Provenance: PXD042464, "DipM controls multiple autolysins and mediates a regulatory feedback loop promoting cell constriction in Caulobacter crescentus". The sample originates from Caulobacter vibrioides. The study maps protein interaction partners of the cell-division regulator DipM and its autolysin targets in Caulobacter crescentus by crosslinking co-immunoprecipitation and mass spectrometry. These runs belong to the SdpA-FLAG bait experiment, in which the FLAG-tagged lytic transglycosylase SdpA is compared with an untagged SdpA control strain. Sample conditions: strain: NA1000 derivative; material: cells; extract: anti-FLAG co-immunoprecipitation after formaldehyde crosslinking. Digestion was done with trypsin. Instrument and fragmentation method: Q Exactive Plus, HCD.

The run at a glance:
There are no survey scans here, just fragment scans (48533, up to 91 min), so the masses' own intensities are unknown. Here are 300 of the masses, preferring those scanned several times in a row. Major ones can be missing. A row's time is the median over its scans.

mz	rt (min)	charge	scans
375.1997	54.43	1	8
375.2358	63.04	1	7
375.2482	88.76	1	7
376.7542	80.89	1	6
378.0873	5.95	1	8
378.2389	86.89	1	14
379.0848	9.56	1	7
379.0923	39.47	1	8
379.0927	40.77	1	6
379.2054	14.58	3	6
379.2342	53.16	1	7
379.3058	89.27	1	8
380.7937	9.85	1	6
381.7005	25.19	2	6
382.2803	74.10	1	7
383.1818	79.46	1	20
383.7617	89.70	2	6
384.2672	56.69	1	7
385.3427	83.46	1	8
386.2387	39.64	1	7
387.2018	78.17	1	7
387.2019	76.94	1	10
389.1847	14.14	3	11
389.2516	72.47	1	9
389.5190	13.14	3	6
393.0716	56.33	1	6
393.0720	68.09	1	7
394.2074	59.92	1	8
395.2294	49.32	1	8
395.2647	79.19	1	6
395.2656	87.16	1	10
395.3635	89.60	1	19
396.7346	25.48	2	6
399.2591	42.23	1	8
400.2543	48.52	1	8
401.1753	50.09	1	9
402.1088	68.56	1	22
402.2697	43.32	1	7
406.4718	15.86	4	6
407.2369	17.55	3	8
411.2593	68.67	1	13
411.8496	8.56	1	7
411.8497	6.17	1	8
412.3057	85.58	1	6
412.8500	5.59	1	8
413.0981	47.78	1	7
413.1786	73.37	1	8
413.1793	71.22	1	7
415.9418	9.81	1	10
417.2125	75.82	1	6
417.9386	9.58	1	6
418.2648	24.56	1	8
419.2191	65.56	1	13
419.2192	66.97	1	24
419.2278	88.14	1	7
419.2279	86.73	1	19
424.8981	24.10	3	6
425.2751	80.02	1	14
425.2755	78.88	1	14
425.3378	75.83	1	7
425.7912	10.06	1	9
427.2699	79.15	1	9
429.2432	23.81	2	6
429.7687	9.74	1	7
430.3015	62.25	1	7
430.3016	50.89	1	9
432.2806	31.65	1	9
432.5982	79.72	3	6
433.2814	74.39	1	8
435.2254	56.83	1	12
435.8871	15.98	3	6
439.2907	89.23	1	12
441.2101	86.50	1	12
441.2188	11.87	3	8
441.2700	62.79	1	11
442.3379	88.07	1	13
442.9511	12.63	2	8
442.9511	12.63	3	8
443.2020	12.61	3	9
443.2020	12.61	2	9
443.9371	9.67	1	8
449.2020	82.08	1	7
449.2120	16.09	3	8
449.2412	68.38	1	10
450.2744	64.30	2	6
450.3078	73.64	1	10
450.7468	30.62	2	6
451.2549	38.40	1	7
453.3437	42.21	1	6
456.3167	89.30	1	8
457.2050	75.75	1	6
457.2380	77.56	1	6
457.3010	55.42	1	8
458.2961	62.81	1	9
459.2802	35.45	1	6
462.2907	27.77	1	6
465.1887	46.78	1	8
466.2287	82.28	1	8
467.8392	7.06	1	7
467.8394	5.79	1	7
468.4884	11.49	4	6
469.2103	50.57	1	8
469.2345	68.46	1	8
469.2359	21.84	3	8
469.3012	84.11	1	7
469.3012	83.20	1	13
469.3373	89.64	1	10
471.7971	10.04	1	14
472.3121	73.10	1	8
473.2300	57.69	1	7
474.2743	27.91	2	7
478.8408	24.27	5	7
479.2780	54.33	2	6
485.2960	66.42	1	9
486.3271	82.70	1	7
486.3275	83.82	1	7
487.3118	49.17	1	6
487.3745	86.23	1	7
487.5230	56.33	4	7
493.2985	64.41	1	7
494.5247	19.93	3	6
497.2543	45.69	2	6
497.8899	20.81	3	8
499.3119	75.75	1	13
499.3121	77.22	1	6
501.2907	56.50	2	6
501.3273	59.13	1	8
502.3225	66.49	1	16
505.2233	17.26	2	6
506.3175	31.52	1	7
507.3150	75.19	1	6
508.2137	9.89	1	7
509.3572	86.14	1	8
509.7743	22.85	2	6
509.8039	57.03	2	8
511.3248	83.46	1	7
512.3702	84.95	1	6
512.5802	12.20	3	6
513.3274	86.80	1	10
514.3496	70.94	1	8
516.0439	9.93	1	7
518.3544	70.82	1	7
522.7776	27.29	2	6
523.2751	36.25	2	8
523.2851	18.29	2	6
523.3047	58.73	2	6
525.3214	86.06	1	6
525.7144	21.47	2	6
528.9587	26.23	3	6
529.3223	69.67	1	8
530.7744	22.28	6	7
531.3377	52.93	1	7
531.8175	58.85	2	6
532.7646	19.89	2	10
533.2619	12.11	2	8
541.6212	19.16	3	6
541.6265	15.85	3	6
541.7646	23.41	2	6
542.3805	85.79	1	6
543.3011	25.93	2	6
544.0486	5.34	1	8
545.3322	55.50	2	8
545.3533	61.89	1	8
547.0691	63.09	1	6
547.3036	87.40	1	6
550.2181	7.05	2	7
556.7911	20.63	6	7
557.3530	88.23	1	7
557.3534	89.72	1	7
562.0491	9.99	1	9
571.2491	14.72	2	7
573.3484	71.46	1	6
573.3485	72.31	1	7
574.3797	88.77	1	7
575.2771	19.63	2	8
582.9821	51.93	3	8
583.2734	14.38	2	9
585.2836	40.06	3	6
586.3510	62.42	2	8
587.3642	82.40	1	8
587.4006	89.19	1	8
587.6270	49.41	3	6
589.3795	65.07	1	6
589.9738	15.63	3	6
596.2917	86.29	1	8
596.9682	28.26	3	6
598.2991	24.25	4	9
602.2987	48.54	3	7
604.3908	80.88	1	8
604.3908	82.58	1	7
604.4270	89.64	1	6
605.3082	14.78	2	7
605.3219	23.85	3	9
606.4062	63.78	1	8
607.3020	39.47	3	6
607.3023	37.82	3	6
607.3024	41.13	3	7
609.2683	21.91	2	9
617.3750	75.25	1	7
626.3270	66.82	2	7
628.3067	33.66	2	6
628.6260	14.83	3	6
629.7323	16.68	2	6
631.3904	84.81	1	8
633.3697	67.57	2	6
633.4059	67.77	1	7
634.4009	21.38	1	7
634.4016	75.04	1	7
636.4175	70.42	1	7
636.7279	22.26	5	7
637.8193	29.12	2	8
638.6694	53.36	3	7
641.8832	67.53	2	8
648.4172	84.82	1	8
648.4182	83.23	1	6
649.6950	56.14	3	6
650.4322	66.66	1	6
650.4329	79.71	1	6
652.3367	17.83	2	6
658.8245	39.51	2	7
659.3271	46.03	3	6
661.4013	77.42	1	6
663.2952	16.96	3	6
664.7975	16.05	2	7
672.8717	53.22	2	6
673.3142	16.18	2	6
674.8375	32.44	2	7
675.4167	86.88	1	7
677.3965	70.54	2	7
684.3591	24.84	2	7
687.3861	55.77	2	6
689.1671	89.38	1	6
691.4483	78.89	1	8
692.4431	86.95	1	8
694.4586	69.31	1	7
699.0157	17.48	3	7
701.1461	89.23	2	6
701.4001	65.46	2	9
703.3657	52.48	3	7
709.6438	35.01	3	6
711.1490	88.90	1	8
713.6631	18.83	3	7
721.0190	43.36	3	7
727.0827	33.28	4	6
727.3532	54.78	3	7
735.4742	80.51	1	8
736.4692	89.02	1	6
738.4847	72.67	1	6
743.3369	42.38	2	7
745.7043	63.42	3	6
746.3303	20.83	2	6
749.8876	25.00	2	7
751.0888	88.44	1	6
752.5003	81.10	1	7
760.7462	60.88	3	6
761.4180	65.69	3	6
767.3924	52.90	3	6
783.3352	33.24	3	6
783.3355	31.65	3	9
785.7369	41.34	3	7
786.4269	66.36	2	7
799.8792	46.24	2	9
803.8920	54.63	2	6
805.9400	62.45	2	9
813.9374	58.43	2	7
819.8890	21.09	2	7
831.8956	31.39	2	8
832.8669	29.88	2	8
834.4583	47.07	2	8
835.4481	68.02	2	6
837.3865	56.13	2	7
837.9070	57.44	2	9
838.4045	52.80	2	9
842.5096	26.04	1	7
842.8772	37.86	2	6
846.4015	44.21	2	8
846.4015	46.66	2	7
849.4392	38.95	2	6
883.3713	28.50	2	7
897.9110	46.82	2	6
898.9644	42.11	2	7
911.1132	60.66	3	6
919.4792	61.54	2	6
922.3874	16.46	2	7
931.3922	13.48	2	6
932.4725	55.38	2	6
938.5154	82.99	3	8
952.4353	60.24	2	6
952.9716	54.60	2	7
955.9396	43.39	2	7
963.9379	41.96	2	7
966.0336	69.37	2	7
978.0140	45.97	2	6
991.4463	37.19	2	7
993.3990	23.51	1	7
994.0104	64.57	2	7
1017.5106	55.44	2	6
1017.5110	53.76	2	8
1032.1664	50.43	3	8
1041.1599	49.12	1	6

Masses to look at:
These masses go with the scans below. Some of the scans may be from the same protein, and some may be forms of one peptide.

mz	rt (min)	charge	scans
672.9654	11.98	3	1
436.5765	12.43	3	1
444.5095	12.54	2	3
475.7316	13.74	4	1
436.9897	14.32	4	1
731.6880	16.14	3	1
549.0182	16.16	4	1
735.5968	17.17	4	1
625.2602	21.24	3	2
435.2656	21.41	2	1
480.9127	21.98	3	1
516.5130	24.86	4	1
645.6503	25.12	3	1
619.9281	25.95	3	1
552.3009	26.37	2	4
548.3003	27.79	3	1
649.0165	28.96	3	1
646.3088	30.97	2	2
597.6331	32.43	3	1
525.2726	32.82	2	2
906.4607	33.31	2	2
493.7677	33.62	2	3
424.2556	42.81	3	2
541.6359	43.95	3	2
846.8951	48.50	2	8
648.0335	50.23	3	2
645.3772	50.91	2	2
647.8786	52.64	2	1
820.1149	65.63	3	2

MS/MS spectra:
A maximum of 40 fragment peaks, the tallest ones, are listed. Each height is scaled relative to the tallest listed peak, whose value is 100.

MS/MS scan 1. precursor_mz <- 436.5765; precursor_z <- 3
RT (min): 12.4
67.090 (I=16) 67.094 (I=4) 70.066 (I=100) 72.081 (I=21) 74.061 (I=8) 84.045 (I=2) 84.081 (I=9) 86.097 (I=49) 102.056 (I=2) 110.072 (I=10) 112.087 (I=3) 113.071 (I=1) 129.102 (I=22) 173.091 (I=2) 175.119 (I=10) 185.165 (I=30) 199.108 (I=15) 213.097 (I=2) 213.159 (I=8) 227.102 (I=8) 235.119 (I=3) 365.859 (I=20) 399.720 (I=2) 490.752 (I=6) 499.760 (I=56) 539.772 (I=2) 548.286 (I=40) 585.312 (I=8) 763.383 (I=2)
Candidate sequences: {"LVPEAGRPNAQR": 0.90}
Protein: Probable nicotinate-nucleotide adenylyltransferase (nadD, A0A0H3CBV3)
Fragment ions: {"imm(P)": 70.066, "imm(V)": 72.081, "imm(E-H2O)": 84.045, "imm(L/I)": 86.097, "imm(E)": 102.056, "imm(R-NH3)": 112.087, "y1": 175.119, "a2": 185.165, "internal PE-CO": 199.108, "b2": 213.159, "internal PE": 227.102, "y10+++": 365.859, "y7++": 399.720, "y9-H2O++": 490.752, "y9++": 499.760, "y10-NH3++": 539.772, "y10++": 548.286, "y5": 585.312}

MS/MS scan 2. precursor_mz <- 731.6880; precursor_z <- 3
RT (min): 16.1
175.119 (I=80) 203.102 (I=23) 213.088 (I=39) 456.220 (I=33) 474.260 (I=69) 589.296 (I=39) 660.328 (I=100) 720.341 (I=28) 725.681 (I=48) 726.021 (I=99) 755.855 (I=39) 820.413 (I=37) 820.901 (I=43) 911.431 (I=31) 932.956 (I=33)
Candidate sequences: {"ETVSHLQKETENHADLADR": 0.90}
Protein: RNA polymerase-binding transcription factor DksA (dksA, B8H0C0)
Fragment ions: {"y1": 175.119, "a2": 203.102, "b2-H2O": 213.088, "y8++": 456.220, "y4": 474.260, "y5": 589.296, "y6": 660.328, "p-H2O+++": 725.681, "p-NH3+++": 726.021, "y14++": 820.413, "y8": 911.431}

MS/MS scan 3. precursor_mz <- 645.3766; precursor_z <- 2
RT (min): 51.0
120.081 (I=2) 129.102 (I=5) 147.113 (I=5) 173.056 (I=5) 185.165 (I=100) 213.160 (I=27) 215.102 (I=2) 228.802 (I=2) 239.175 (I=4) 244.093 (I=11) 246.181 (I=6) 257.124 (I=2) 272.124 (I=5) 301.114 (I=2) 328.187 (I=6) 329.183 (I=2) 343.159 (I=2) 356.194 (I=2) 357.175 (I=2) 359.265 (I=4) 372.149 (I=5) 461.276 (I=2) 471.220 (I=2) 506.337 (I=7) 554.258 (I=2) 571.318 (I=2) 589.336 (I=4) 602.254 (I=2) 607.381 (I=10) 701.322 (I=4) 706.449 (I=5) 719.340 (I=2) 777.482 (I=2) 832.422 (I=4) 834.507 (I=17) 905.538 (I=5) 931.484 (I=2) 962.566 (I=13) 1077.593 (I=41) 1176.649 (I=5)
Candidate sequences: {"IVDGAGAVTFLVK": 0.99}
Protein: Dihydrolipoyllysine-residue succinyltransferase component of 2-oxoglutarate dehydrogenase complex (sucB, A0A0H3C529)
Fragment ions: {"imm(F)": 120.081, "y1-H2O": 129.102, "y1": 147.113, "internal DG": 173.056, "a2": 185.165, "b2": 213.160, "internal VD": 215.102, "internal DGA": 244.093, "y2": 246.181, "internal GAGA": 257.124, "internal VDG": 272.124, "internal DGAG": 301.114, "b3": 328.187, "internal GAVT": 329.183, "internal VDGA": 343.159, "y3": 359.265, "internal VTFL": 461.276, "y4": 506.337, "y5": 607.381, "y6": 706.449, "y7": 777.482, "y8": 834.507, "y9": 905.538, "b10": 931.484, "y10": 962.566, "y11": 1077.593}

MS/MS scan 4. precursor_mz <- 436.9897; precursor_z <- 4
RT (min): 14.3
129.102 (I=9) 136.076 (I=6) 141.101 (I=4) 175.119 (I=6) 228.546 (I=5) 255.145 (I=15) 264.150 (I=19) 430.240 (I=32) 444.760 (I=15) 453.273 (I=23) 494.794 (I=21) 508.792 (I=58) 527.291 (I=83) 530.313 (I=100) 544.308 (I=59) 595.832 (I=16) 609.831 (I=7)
Candidate sequences: {"APRPARPAAQAMPSAPR": 0.90}
Protein: Cell cycle regulatory protein GcrA (gcrA, A0A0H3C9J4)
Fragment ions: {"a2": 141.101, "y1": 175.119, "y2-NH3": 255.145, "y5++": 264.150, "y4": 430.240, "b9++": 444.760, "b10++": 508.792, "y5": 527.291, "b11++": 544.308, "b12++": 609.831}

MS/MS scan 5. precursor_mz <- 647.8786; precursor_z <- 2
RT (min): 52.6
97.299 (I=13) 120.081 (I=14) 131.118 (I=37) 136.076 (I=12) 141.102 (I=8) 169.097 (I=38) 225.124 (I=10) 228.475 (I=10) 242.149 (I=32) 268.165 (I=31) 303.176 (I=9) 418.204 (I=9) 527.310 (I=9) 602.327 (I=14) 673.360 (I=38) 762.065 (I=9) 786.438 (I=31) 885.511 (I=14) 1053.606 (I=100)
Candidate sequences: {"LQPAVLAALEGRG": 0.99}
Protein: SWIM zinc finger family protein (CCNA_03596, A0A0H3CC00)
Fragment ions: {"internal PA-CO": 141.102, "internal PA": 169.097, "b2-NH3": 225.124, "b2": 242.149, "internal PAV": 268.165, "y4": 418.204, "y11++": 527.310, "y6": 602.327, "y7": 673.360, "y8": 786.438, "y9": 885.511, "y11": 1053.606}

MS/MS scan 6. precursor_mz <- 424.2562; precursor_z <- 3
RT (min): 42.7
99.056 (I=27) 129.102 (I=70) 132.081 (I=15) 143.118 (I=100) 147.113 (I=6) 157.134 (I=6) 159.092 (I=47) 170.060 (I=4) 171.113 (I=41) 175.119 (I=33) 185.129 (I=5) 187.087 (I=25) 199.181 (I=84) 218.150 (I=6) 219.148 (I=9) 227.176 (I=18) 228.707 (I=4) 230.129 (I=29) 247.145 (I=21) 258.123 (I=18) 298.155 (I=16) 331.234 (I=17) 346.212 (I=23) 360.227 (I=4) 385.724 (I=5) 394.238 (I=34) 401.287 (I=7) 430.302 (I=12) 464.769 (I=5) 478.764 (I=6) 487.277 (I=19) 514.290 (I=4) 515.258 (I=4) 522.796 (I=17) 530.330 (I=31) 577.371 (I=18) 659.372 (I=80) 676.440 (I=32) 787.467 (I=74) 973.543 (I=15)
Candidate sequences: {"LLAWKEEILR": 0.99}
Protein: RNA polymerase-binding transcription factor DksA (dksA, B8H0C0)
Fragment ions: {"internal LA-CO": 157.134, "imm(W)": 159.092, "y1": 175.119, "internal LA": 185.129, "a2": 199.181, "b2": 227.176, "internal AW-CO": 230.129, "internal AW": 258.123, "y6-NH3++": 385.724, "y6++": 394.238, "y3": 401.287, "y7-NH3++": 478.764, "y7++": 487.277, "internal AWKE": 515.258, "y8++": 522.796, "y4": 530.330, "y5": 659.372, "y6": 787.467, "y7": 973.543}

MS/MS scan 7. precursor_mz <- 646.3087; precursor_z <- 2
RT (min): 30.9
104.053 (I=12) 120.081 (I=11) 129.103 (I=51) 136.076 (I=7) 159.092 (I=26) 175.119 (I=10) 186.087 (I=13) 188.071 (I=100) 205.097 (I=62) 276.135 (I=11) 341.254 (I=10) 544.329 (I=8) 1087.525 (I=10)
Candidate sequences: {"KEGDWLC(cam)VER": 0.60, "something unlisted": 0.40}
Protein: Uncharacterized protein (CCNA_02816, A0A0H3CA23), if the peptide is right
Fragment ions: {"imm(W)": 159.092, "y1": 175.119}

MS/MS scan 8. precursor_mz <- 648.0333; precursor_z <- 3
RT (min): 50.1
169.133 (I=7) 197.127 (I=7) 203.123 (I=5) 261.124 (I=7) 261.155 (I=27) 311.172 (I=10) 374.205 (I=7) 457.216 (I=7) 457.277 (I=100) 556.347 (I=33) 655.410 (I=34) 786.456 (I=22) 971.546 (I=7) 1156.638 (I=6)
Candidate sequences: {"KVPYLLAADNAMVVPVNK": 0.90}
Protein: Cytochrome c oxidase subunit 2 (coxB, A0A0H3CF54)
Fragment ions: {"internal VP-CO": 169.133, "internal VP": 197.127, "internal PY": 261.124, "y2": 261.155, "internal PVN": 311.172, "internal PYL": 374.205, "y4": 457.277, "y5": 556.347, "y6": 655.410, "y7": 786.456, "b9": 971.546, "b11": 1156.638}

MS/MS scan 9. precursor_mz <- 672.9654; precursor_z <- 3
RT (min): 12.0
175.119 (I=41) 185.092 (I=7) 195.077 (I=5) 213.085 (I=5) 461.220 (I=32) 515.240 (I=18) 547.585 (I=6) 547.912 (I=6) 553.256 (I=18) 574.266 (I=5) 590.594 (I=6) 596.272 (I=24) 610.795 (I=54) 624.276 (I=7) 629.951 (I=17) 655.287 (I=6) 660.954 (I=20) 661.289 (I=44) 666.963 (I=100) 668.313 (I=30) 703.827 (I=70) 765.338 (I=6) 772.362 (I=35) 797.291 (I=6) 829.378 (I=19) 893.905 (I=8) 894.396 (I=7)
Candidate sequences: {"ETENHADLADRASSETDR": 0.99}
Protein: RNA polymerase-binding transcription factor DksA (dksA, B8H0C0)
Fragment ions: {"y1": 175.119, "b2-H2O": 213.085, "y8++": 461.220, "y15+++": 553.256, "y16+++": 596.272, "y11++": 610.795, "y17+++": 629.951, "p-H2O+++": 666.963, "y12++": 668.313, "y13++": 703.827, "y7": 765.338, "y14++": 772.362, "b7": 797.291, "y15++": 829.378, "y16++": 893.905}

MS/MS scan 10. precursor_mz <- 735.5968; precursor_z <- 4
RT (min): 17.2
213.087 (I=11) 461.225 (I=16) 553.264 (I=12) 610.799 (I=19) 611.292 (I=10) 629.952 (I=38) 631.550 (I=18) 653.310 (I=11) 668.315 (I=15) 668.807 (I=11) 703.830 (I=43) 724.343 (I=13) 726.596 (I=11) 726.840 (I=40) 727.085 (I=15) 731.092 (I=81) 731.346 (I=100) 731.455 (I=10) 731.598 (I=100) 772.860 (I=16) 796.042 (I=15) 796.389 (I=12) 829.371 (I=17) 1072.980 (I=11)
Compared with scan 9, the neutral mass is about 922.48 Da heavier. The peaks in common include that scan's y8++, y11++, y12++, y13++, y15++, y15+++ and y17+++.
Candidate sequences: {"ETVSHLQKETENHADLADRASSETDR": 0.90}
Protein: RNA polymerase-binding transcription factor DksA (dksA, B8H0C0)
Fragment ions: {"b2-H2O": 213.087, "y8++": 461.225, "y15+++": 553.264, "y11++": 610.799, "y17+++": 629.952, "y23++++": 653.310, "y12++": 668.315, "y13++": 703.830, "p-H2O++++": 731.092, "p-NH3++++": 731.346, "p-NH3++++ isotope": 731.598, "y21+++": 796.042, "y15++": 829.371, "y19++": 1072.980}

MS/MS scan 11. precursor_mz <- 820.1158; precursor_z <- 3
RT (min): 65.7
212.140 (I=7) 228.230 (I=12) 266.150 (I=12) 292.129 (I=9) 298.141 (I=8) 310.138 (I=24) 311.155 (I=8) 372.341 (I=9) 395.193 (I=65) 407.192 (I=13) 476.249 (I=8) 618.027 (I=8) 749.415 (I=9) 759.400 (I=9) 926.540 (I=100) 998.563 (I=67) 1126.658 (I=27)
Candidate sequences: none found

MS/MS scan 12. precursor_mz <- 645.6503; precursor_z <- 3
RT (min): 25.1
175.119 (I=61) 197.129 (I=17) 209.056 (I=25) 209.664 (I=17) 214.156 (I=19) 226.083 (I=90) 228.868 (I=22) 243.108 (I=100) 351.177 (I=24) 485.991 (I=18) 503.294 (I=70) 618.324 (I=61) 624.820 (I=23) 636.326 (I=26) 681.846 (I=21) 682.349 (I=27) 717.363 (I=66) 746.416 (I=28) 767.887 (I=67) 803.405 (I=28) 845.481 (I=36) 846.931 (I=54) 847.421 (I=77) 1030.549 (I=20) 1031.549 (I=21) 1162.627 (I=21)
Candidate sequences: {"NQSATANSMNAVKDSLQR": 0.99}
Protein: Flagellin FljN (fljN, O52530)
Fragment ions: {"y1": 175.119, "b2-NH3": 226.083, "b2": 243.108, "y4": 503.294, "y5": 618.324, "y11++": 624.820, "y12++": 681.846, "y12++ isotope": 682.349, "y13++": 717.363, "y6": 746.416, "y14++": 767.887, "y15++": 803.405, "y7": 845.481, "y16++": 846.931, "y9": 1030.549, "y9 isotope": 1031.549}

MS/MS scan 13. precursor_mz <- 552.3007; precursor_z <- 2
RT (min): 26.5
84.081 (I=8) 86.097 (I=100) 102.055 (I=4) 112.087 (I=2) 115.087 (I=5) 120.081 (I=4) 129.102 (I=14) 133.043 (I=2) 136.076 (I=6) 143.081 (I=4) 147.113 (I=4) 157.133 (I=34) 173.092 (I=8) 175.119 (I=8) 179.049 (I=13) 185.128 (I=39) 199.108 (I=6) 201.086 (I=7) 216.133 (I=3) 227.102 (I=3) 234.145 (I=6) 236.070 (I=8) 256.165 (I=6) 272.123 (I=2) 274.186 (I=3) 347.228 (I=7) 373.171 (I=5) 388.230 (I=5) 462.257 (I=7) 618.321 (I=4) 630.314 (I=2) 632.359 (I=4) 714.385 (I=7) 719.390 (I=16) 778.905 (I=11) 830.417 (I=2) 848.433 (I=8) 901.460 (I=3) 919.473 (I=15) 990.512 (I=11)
Candidate sequences: {"IAAESGLDLSK": 0.99}
Protein: Dihydrolipoyllysine-residue succinyltransferase component of 2-oxoglutarate dehydrogenase complex (sucB, A0A0H3C529)
Fragment ions: {"imm(K-NH3)": 84.081, "imm(L/I)": 86.097, "imm(E)": 102.055, "internal AA-CO": 115.087, "y1-H2O": 129.102, "internal AA": 143.081, "y1": 147.113, "a2": 157.133, "internal AE-CO": 173.092, "b2": 185.128, "internal AE": 201.086, "y2-H2O": 216.133, "y2": 234.145, "b3": 256.165, "internal AAE": 272.123, "y3": 347.228, "internal SGLD": 373.171, "y4": 462.257, "y6": 632.359, "y7": 719.390, "y8-H2O": 830.417, "y8": 848.433, "y9-H2O": 901.460, "y9": 919.473, "y10": 990.512}

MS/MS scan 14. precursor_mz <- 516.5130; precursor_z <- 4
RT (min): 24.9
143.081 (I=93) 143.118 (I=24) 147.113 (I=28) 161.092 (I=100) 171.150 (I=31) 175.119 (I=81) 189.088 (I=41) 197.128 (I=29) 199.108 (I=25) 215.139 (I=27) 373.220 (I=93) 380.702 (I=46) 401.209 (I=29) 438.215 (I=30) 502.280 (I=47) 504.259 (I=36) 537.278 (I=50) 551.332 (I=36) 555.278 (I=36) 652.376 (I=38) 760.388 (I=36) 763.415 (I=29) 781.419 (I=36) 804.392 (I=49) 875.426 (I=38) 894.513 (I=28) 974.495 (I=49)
Candidate sequences: {"STPDDKVPEAEIETPHVAK": 0.90}
Protein: Uncharacterized protein (CCNA_00271, A0A0H3C372)
Fragment ions: {"y1": 147.113, "a2": 161.092, "b2": 189.088, "y5": 551.332, "internal PDDKV": 555.278, "y6": 652.376, "y7-H2O": 763.415, "y7": 781.419, "y8": 894.513}

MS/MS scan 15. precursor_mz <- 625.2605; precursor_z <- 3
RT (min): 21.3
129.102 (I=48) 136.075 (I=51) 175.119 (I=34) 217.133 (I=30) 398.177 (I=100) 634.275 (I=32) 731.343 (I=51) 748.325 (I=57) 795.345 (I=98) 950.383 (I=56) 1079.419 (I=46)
Candidate sequences: {"SDYRPSEDEPFM(ox)NDR": 0.60, "something unlisted": 0.40}
Protein: RNA polymerase-binding transcription factor DksA (dksA, B8H0C0), if the peptide is right
Fragment ions: {"imm(Y)": 136.075, "y1": 175.119, "y6++": 398.177, "y6-CH4SO": 731.343, "y6": 795.345, "b8": 950.383, "b9": 1079.419}

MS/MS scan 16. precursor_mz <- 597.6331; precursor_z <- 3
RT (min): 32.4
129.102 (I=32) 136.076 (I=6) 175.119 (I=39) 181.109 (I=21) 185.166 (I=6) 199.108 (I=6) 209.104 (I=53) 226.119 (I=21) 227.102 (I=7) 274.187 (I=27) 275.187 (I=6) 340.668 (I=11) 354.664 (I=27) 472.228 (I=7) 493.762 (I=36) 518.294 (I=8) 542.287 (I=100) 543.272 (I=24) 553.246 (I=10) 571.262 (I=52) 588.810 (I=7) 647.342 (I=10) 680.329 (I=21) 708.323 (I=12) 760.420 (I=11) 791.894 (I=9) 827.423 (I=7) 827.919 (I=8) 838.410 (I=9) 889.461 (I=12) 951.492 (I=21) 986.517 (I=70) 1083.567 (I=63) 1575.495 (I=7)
Candidate sequences: {"HATNFHPPELETLER": 0.99}
Protein: Exopolyphosphatase (ppx1, A0A0H3C928)
Fragment ions: {"y1": 175.119, "a2": 181.109, "internal PE-CO": 199.108, "b2": 209.104, "internal PE": 227.102, "b6++": 354.664, "y8++": 493.762, "y4": 518.294, "y9++": 542.287, "b5-H2O": 553.246, "b5": 571.262, "y5": 647.342, "a6": 680.329, "b6": 708.323, "y6": 760.420, "y13++": 791.894, "y14++": 827.423, "y14++ isotope": 827.919, "y7": 889.461, "y8": 986.517, "y9": 1083.567}

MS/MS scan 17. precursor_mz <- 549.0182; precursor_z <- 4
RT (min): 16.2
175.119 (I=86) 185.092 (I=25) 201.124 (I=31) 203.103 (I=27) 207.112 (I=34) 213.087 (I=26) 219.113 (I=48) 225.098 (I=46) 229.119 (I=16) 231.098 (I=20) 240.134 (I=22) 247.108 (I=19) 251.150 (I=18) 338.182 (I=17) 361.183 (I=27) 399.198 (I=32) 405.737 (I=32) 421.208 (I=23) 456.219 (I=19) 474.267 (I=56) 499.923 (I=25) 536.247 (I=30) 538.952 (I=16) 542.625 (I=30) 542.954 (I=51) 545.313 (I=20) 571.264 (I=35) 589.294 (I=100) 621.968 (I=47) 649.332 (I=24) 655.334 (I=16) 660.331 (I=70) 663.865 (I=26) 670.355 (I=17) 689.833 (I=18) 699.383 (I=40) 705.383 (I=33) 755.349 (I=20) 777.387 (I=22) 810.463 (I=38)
Same neutral mass as scan 2, in a different charge state and at about the same time. Recurring here: that scan's y1, y4, y5, y6 and y8++.
Candidate sequences: {"ETVSHLQKETENHADLADR": 0.99}
Protein: RNA polymerase-binding transcription factor DksA (dksA, B8H0C0)
Fragment ions: {"y1": 175.119, "internal TV": 201.124, "a2": 203.103, "b2-H2O": 213.087, "internal SH": 225.098, "internal DL": 229.119, "b2": 231.098, "internal HL": 251.150, "internal SHL": 338.182, "y3": 361.183, "y7++": 399.198, "y8++": 456.219, "y4": 474.267, "b5-H2O": 536.247, "y10++": 571.264, "y5": 589.294, "y16+++": 621.968, "b6-H2O": 649.332, "y6": 660.331, "b12-H2O++": 689.833, "y13-NH3++": 755.349, "b7-H2O": 777.387}

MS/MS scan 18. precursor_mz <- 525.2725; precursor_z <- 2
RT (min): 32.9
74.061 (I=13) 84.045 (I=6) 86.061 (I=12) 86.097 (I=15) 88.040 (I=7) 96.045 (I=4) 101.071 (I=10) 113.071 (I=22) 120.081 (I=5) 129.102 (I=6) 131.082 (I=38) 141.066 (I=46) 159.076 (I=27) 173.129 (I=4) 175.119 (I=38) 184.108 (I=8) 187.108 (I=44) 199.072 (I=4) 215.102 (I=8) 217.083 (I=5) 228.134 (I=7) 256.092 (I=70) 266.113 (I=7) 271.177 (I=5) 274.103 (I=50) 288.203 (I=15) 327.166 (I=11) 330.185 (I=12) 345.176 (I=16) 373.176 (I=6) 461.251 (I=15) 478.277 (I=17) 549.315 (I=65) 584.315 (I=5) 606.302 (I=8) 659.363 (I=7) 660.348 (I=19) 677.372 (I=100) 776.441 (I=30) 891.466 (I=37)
Candidate sequences: unassigned

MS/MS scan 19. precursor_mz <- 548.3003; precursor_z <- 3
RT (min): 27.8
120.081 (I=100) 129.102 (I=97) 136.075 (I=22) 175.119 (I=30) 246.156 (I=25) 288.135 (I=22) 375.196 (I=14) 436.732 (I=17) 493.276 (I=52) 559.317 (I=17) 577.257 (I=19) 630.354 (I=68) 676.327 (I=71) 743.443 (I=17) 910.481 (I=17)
Candidate sequences: {"DGRVTKGDALAALEAR": 0.90}
Protein: Dihydrolipoyllysine-residue succinyltransferase component of 2-oxoglutarate dehydrogenase complex (sucB, A0A0H3C529)
Fragment ions: {"y1": 175.119, "y2": 246.156, "y3": 375.196, "y5": 559.317, "y6": 630.354, "y7": 743.443}

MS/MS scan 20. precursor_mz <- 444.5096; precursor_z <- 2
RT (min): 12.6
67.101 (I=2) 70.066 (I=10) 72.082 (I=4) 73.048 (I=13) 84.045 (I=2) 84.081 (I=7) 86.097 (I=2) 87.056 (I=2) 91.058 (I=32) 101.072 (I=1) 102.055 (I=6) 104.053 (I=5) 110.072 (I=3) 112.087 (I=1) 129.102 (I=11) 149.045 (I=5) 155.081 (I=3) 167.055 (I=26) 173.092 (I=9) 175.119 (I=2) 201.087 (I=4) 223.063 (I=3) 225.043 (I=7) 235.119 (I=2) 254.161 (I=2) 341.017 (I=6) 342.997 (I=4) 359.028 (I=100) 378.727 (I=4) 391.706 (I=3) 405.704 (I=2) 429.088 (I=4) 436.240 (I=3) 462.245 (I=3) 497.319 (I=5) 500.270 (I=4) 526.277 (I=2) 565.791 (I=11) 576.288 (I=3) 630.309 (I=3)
Candidate sequences: not identified

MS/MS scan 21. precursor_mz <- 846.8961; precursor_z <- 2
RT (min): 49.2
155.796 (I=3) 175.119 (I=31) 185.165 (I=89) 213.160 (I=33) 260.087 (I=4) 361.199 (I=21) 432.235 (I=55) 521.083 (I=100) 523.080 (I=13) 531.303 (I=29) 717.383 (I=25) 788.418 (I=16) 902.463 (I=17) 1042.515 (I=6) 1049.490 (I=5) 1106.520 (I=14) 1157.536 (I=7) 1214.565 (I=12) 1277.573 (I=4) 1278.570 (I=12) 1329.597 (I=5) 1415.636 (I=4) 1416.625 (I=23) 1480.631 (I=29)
Candidate sequences: no peptide assigned

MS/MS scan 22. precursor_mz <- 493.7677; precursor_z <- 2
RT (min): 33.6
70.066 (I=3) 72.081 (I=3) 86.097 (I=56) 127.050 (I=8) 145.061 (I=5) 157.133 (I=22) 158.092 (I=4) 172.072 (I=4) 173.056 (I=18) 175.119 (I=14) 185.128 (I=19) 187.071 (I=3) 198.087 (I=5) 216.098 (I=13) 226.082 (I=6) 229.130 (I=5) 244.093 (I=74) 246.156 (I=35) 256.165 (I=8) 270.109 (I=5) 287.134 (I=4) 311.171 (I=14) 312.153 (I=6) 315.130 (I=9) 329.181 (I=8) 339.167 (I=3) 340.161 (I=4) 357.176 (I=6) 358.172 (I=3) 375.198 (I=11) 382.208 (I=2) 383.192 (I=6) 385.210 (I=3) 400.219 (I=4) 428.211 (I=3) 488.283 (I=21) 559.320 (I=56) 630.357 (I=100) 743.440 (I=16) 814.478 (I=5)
Relative to scan 19, the neutral mass is about 656.36 Da lighter. Shared peaks include that scan's y1, y2, y3, y5, y6 and y7.
Candidate sequences: {"GDALAALEAR": 0.99}
Protein: Dihydrolipoyllysine-residue succinyltransferase component of 2-oxoglutarate dehydrogenase complex (sucB, A0A0H3C529)
Fragment ions: {"imm(L/I)": 86.097, "a2": 145.061, "internal AL-CO": 157.133, "y1-NH3": 158.092, "b2": 173.056, "y1": 175.119, "internal AL": 185.128, "internal DA": 187.071, "a3": 216.098, "b3-H2O": 226.082, "y2-NH3": 229.130, "b3": 244.093, "y2": 246.156, "internal ALA": 256.165, "a4": 329.181, "b4-H2O": 339.167, "b4": 357.176, "y3-NH3": 358.172, "y3": 375.198, "internal AALE": 385.210, "a5": 400.219, "b5": 428.211, "y4": 488.283, "y5": 559.320, "y6": 630.357, "y7": 743.440, "y8": 814.478}

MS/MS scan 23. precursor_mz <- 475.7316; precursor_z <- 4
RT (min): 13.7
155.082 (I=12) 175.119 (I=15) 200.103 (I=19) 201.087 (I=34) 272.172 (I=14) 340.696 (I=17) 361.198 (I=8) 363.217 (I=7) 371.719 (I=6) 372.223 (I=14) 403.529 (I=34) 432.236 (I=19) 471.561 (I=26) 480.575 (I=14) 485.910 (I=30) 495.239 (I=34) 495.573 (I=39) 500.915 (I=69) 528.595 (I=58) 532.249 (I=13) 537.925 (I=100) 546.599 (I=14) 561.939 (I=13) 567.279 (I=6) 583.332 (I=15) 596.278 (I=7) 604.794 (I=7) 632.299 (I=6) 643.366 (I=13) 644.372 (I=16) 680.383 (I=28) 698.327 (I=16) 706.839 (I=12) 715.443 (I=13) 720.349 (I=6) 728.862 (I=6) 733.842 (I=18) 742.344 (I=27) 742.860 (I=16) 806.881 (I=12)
Candidate sequences: {"GDRPERPREDFGAQAQA": 0.90}
Protein: Small ribosomal subunit protein bS6 (rpsF, B8GVN6)
Fragment ions: {"y2-H2O": 200.103, "y2-NH3": 201.087, "b10+++": 403.529, "b12+++": 471.561, "b13+++": 495.239, "b13+++ isotope": 495.573, "b14+++": 537.925, "b10-NH3++": 596.278, "b10++": 604.794, "b12-NH3++": 698.327, "b12++": 706.839, "y13-H2O++": 728.862, "b13-NH3++": 733.842, "b13++": 742.344}
Probably co-isolated: GFRPGKVPTAHVR (3+, m/z 474.61): y1 175.119, b3 361.198, y5 583.332, b6 643.366, y6 680.383

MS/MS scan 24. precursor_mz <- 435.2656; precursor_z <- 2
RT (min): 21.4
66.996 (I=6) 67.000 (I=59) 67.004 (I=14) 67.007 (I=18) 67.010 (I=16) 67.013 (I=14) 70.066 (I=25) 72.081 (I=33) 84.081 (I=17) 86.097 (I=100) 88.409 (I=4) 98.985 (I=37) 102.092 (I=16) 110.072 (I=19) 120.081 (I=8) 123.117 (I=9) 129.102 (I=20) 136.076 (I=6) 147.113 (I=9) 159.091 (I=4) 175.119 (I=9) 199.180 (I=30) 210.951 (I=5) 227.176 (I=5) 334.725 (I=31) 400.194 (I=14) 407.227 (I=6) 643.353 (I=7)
Candidate sequences: none found

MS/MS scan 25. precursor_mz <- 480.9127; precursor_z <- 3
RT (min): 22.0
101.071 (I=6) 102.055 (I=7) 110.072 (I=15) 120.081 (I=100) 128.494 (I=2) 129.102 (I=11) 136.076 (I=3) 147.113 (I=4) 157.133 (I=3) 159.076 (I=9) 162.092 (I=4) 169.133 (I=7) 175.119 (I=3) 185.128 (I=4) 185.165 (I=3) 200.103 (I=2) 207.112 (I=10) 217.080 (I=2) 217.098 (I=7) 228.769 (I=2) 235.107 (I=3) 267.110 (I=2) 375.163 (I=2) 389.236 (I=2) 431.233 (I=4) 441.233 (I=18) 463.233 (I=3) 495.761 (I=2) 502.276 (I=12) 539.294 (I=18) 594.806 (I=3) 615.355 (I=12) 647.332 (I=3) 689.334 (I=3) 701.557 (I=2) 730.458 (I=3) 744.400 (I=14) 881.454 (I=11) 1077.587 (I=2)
Candidate sequences: {"FSEPVHEIAAQGR": 0.99}
Protein: TetR-family transcriptional regulator (CCNA_01248, A0A0H3C8Z6)
Fragment ions: {"imm(Q)": 101.071, "imm(E)": 102.055, "imm(H)": 110.072, "imm(F)": 120.081, "internal IA-CO": 157.133, "y1": 175.119, "internal IA": 185.128, "internal AQ": 200.103, "a2": 207.112, "internal SE": 217.080, "b2-H2O": 217.098, "b2": 235.107, "internal HE": 267.110, "y4": 431.233, "y8++": 441.233, "internal EPVH": 463.233, "y5": 502.276, "y10++": 539.294, "y11-H2O++": 594.806, "y6": 615.355, "y12++": 647.332, "y7": 744.400, "y8": 881.454, "y10": 1077.587}

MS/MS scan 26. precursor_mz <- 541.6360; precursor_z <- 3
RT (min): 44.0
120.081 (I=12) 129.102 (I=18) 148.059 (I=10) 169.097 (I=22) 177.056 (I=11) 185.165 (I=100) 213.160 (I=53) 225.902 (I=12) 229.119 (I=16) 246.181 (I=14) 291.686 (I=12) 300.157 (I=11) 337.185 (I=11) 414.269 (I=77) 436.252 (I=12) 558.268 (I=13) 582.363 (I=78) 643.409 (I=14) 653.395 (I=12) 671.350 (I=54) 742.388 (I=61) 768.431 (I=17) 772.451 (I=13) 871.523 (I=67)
Candidate sequences: {"GHYSLLAIDAPAPAVK": 0.99}
Protein: Small ribosomal subunit protein bS6 (rpsF, B8GVN6)
Fragment ions: {"y1-H2O": 129.102, "internal AP": 169.097, "internal ID": 229.119, "y2": 246.181, "y6++": 291.686, "internal AID": 300.157, "internal APAP": 337.185, "y4": 414.269, "b5": 558.268, "y6": 582.363, "y7": 653.395, "b6": 671.350, "b7": 742.388, "y8": 768.431}

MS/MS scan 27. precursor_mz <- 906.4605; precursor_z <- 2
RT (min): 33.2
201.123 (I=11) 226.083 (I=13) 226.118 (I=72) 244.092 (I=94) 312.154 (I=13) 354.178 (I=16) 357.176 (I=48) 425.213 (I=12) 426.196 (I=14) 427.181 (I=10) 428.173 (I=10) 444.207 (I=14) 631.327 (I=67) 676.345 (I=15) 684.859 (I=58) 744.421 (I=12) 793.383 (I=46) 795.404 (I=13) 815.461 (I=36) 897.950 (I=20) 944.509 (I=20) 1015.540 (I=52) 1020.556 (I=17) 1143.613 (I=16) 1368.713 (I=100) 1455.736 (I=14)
Candidate sequences: {"QDISPQQAEALNEQLK": 0.99}
Protein: Small ribosomal subunit protein bS6 (rpsF, B8GVN6)
Fragment ions: {"internal IS": 201.123, "b2-H2O": 226.083, "internal PQ": 226.118, "b2": 244.092, "internal PQQ": 354.178, "b3": 357.176, "internal PQQA": 425.213, "b4-H2O": 426.196, "b4-NH3": 427.181, "b4": 444.207, "y12-NH3++": 676.345, "y12++": 684.859, "y6": 744.421, "y7": 815.461, "p-NH3++": 897.950, "y8": 944.509, "y9": 1015.540, "y12": 1368.713, "y13": 1455.736}

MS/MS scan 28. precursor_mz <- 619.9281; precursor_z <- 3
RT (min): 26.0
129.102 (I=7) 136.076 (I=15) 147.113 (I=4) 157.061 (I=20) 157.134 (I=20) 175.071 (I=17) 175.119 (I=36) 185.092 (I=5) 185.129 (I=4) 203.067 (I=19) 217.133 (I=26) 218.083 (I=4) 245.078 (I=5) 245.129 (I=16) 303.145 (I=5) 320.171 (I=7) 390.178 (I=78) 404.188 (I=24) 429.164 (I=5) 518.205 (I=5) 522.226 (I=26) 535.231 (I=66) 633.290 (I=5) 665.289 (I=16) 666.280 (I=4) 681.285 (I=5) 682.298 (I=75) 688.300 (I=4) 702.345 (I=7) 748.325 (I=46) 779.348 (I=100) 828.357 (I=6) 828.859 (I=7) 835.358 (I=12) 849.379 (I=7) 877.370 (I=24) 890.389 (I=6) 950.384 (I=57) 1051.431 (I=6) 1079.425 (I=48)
Candidate sequences: {"SDYRPSEDEPFMNDR": 0.99}
Protein: RNA polymerase-binding transcription factor DksA (dksA, B8H0C0)
Fragment ions: {"imm(Y)": 136.076, "a2": 175.071, "y1": 175.119, "internal PS": 185.092, "b2": 203.067, "internal PF-CO": 217.133, "internal ED": 245.078, "internal PF": 245.129, "internal YR": 320.171, "y6++": 390.178, "y3": 404.188, "internal PSED": 429.164, "y4-NH3": 518.205, "b4": 522.226, "y4": 535.231, "y5": 682.298, "b6-H2O": 688.300, "y6": 779.348, "y13++": 828.357, "y13++ isotope": 828.859, "b7": 835.358, "y7-H2O": 890.389, "b8": 950.384, "a9": 1051.431, "b9": 1079.425}

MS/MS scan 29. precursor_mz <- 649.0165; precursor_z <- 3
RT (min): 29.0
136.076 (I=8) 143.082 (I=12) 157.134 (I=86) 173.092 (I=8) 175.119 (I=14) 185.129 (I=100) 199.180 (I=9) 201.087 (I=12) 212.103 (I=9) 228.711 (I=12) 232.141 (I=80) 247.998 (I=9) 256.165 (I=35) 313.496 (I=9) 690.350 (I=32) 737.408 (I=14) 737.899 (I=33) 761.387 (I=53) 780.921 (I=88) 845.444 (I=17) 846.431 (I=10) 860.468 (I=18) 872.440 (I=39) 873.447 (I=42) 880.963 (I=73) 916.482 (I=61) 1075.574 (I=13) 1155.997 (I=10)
Compared with scan 13, this peptide measures about 841.44 Da heavier. Recurring here: scan 13's b2 and b3. Shifted by that mass: scan 13's y2 to 1075.574 (y11 here).
Candidate sequences: {"IAAESGLDLSKVAGTGKDGR": 0.99}
Protein: Dihydrolipoyllysine-residue succinyltransferase component of 2-oxoglutarate dehydrogenase complex (sucB, A0A0H3C529)
Fragment ions: {"internal AA": 143.082, "a2": 157.134, "internal AE-CO": 173.092, "y1": 175.119, "b2": 185.129, "internal AE": 201.087, "y2": 232.141, "b3": 256.165, "y7": 690.350, "y15++": 737.408, "y8": 761.387, "y16++": 780.921, "y17++": 845.444, "y9": 860.468, "y18-NH3++": 872.440, "y18++": 880.963, "y19++": 916.482, "y11": 1075.574}

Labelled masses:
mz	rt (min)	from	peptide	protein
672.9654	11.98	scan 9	ETENHADLADRASSETDR	dksA
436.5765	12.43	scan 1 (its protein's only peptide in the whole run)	LVPEAGRPNAQR	nadD (rests on one peptide)
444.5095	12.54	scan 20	not assigned	-
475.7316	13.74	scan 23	GDRPERPREDFGAQAQA	rpsF
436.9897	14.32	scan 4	APRPARPAAQAMPSAPR	gcrA
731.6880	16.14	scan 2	ETVSHLQKETENHADLADR	dksA
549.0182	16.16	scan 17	ETVSHLQKETENHADLADR	dksA
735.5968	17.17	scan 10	ETVSHLQKETENHADLADRASSETDR	dksA
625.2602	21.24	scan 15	SDYRPSEDEPFM(ox)NDR (uncertain)	dksA, if the peptide is right
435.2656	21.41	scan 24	not assigned	-
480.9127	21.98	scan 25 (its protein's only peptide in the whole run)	FSEPVHEIAAQGR	TetR-family transcriptional regulator (A0A0H3C8Z6) (rests on one peptide)
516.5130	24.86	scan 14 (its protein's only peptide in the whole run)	STPDDKVPEAEIETPHVAK	Uncharacterized protein (A0A0H3C372) (rests on one peptide)
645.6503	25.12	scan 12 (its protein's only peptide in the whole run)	NQSATANSMNAVKDSLQR	fljN (rests on one peptide)
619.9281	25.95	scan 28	SDYRPSEDEPFMNDR	dksA
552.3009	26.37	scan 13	IAAESGLDLSK	sucB
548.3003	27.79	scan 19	DGRVTKGDALAALEAR	sucB
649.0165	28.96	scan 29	IAAESGLDLSKVAGTGKDGR	sucB
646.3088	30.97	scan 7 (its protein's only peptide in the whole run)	KEGDWLC(cam)VER (uncertain)	Uncharacterized protein (A0A0H3CA23), if the peptide is right (rests on one peptide)
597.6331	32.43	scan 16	HATNFHPPELETLER	ppx1
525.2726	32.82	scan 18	not assigned	-
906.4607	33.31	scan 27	QDISPQQAEALNEQLK	rpsF
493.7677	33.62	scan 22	GDALAALEAR	sucB
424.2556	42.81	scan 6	LLAWKEEILR	dksA
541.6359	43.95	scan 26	GHYSLLAIDAPAPAVK	rpsF
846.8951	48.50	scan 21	not assigned	-
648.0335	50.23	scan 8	KVPYLLAADNAMVVPVNK	coxB
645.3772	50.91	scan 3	IVDGAGAVTFLVK	sucB
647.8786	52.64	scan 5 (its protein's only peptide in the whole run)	LQPAVLAALEGRG	SWIM zinc finger family protein (A0A0H3CC00) (rests on one peptide)
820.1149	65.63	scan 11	not assigned	-

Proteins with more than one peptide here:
- Scans 2, 6, 9, 10, 17 and 28: 5 peptides of RNA polymerase-binding transcription factor DksA (dksA, B8H0C0). These scans cover residues 11-25, 34-43 and 47-72 of its 142 residues. Scan 15 may belong here too.
- Scans 3, 13, 19, 22 and 29: 5 peptides of Dihydrolipoyllysine-residue succinyltransferase component of 2-oxoglutarate dehydrogenase complex (sucB, A0A0H3C529). These scans cover residues 121-153 and 375-387 of its 402 residues.
- Scans 23, 26 and 27: 3 peptides of Small ribosomal subunit protein bS6 (rpsF, B8GVN6). These scans cover residues 12-27, 58-73 and 110-126 of its 126 residues.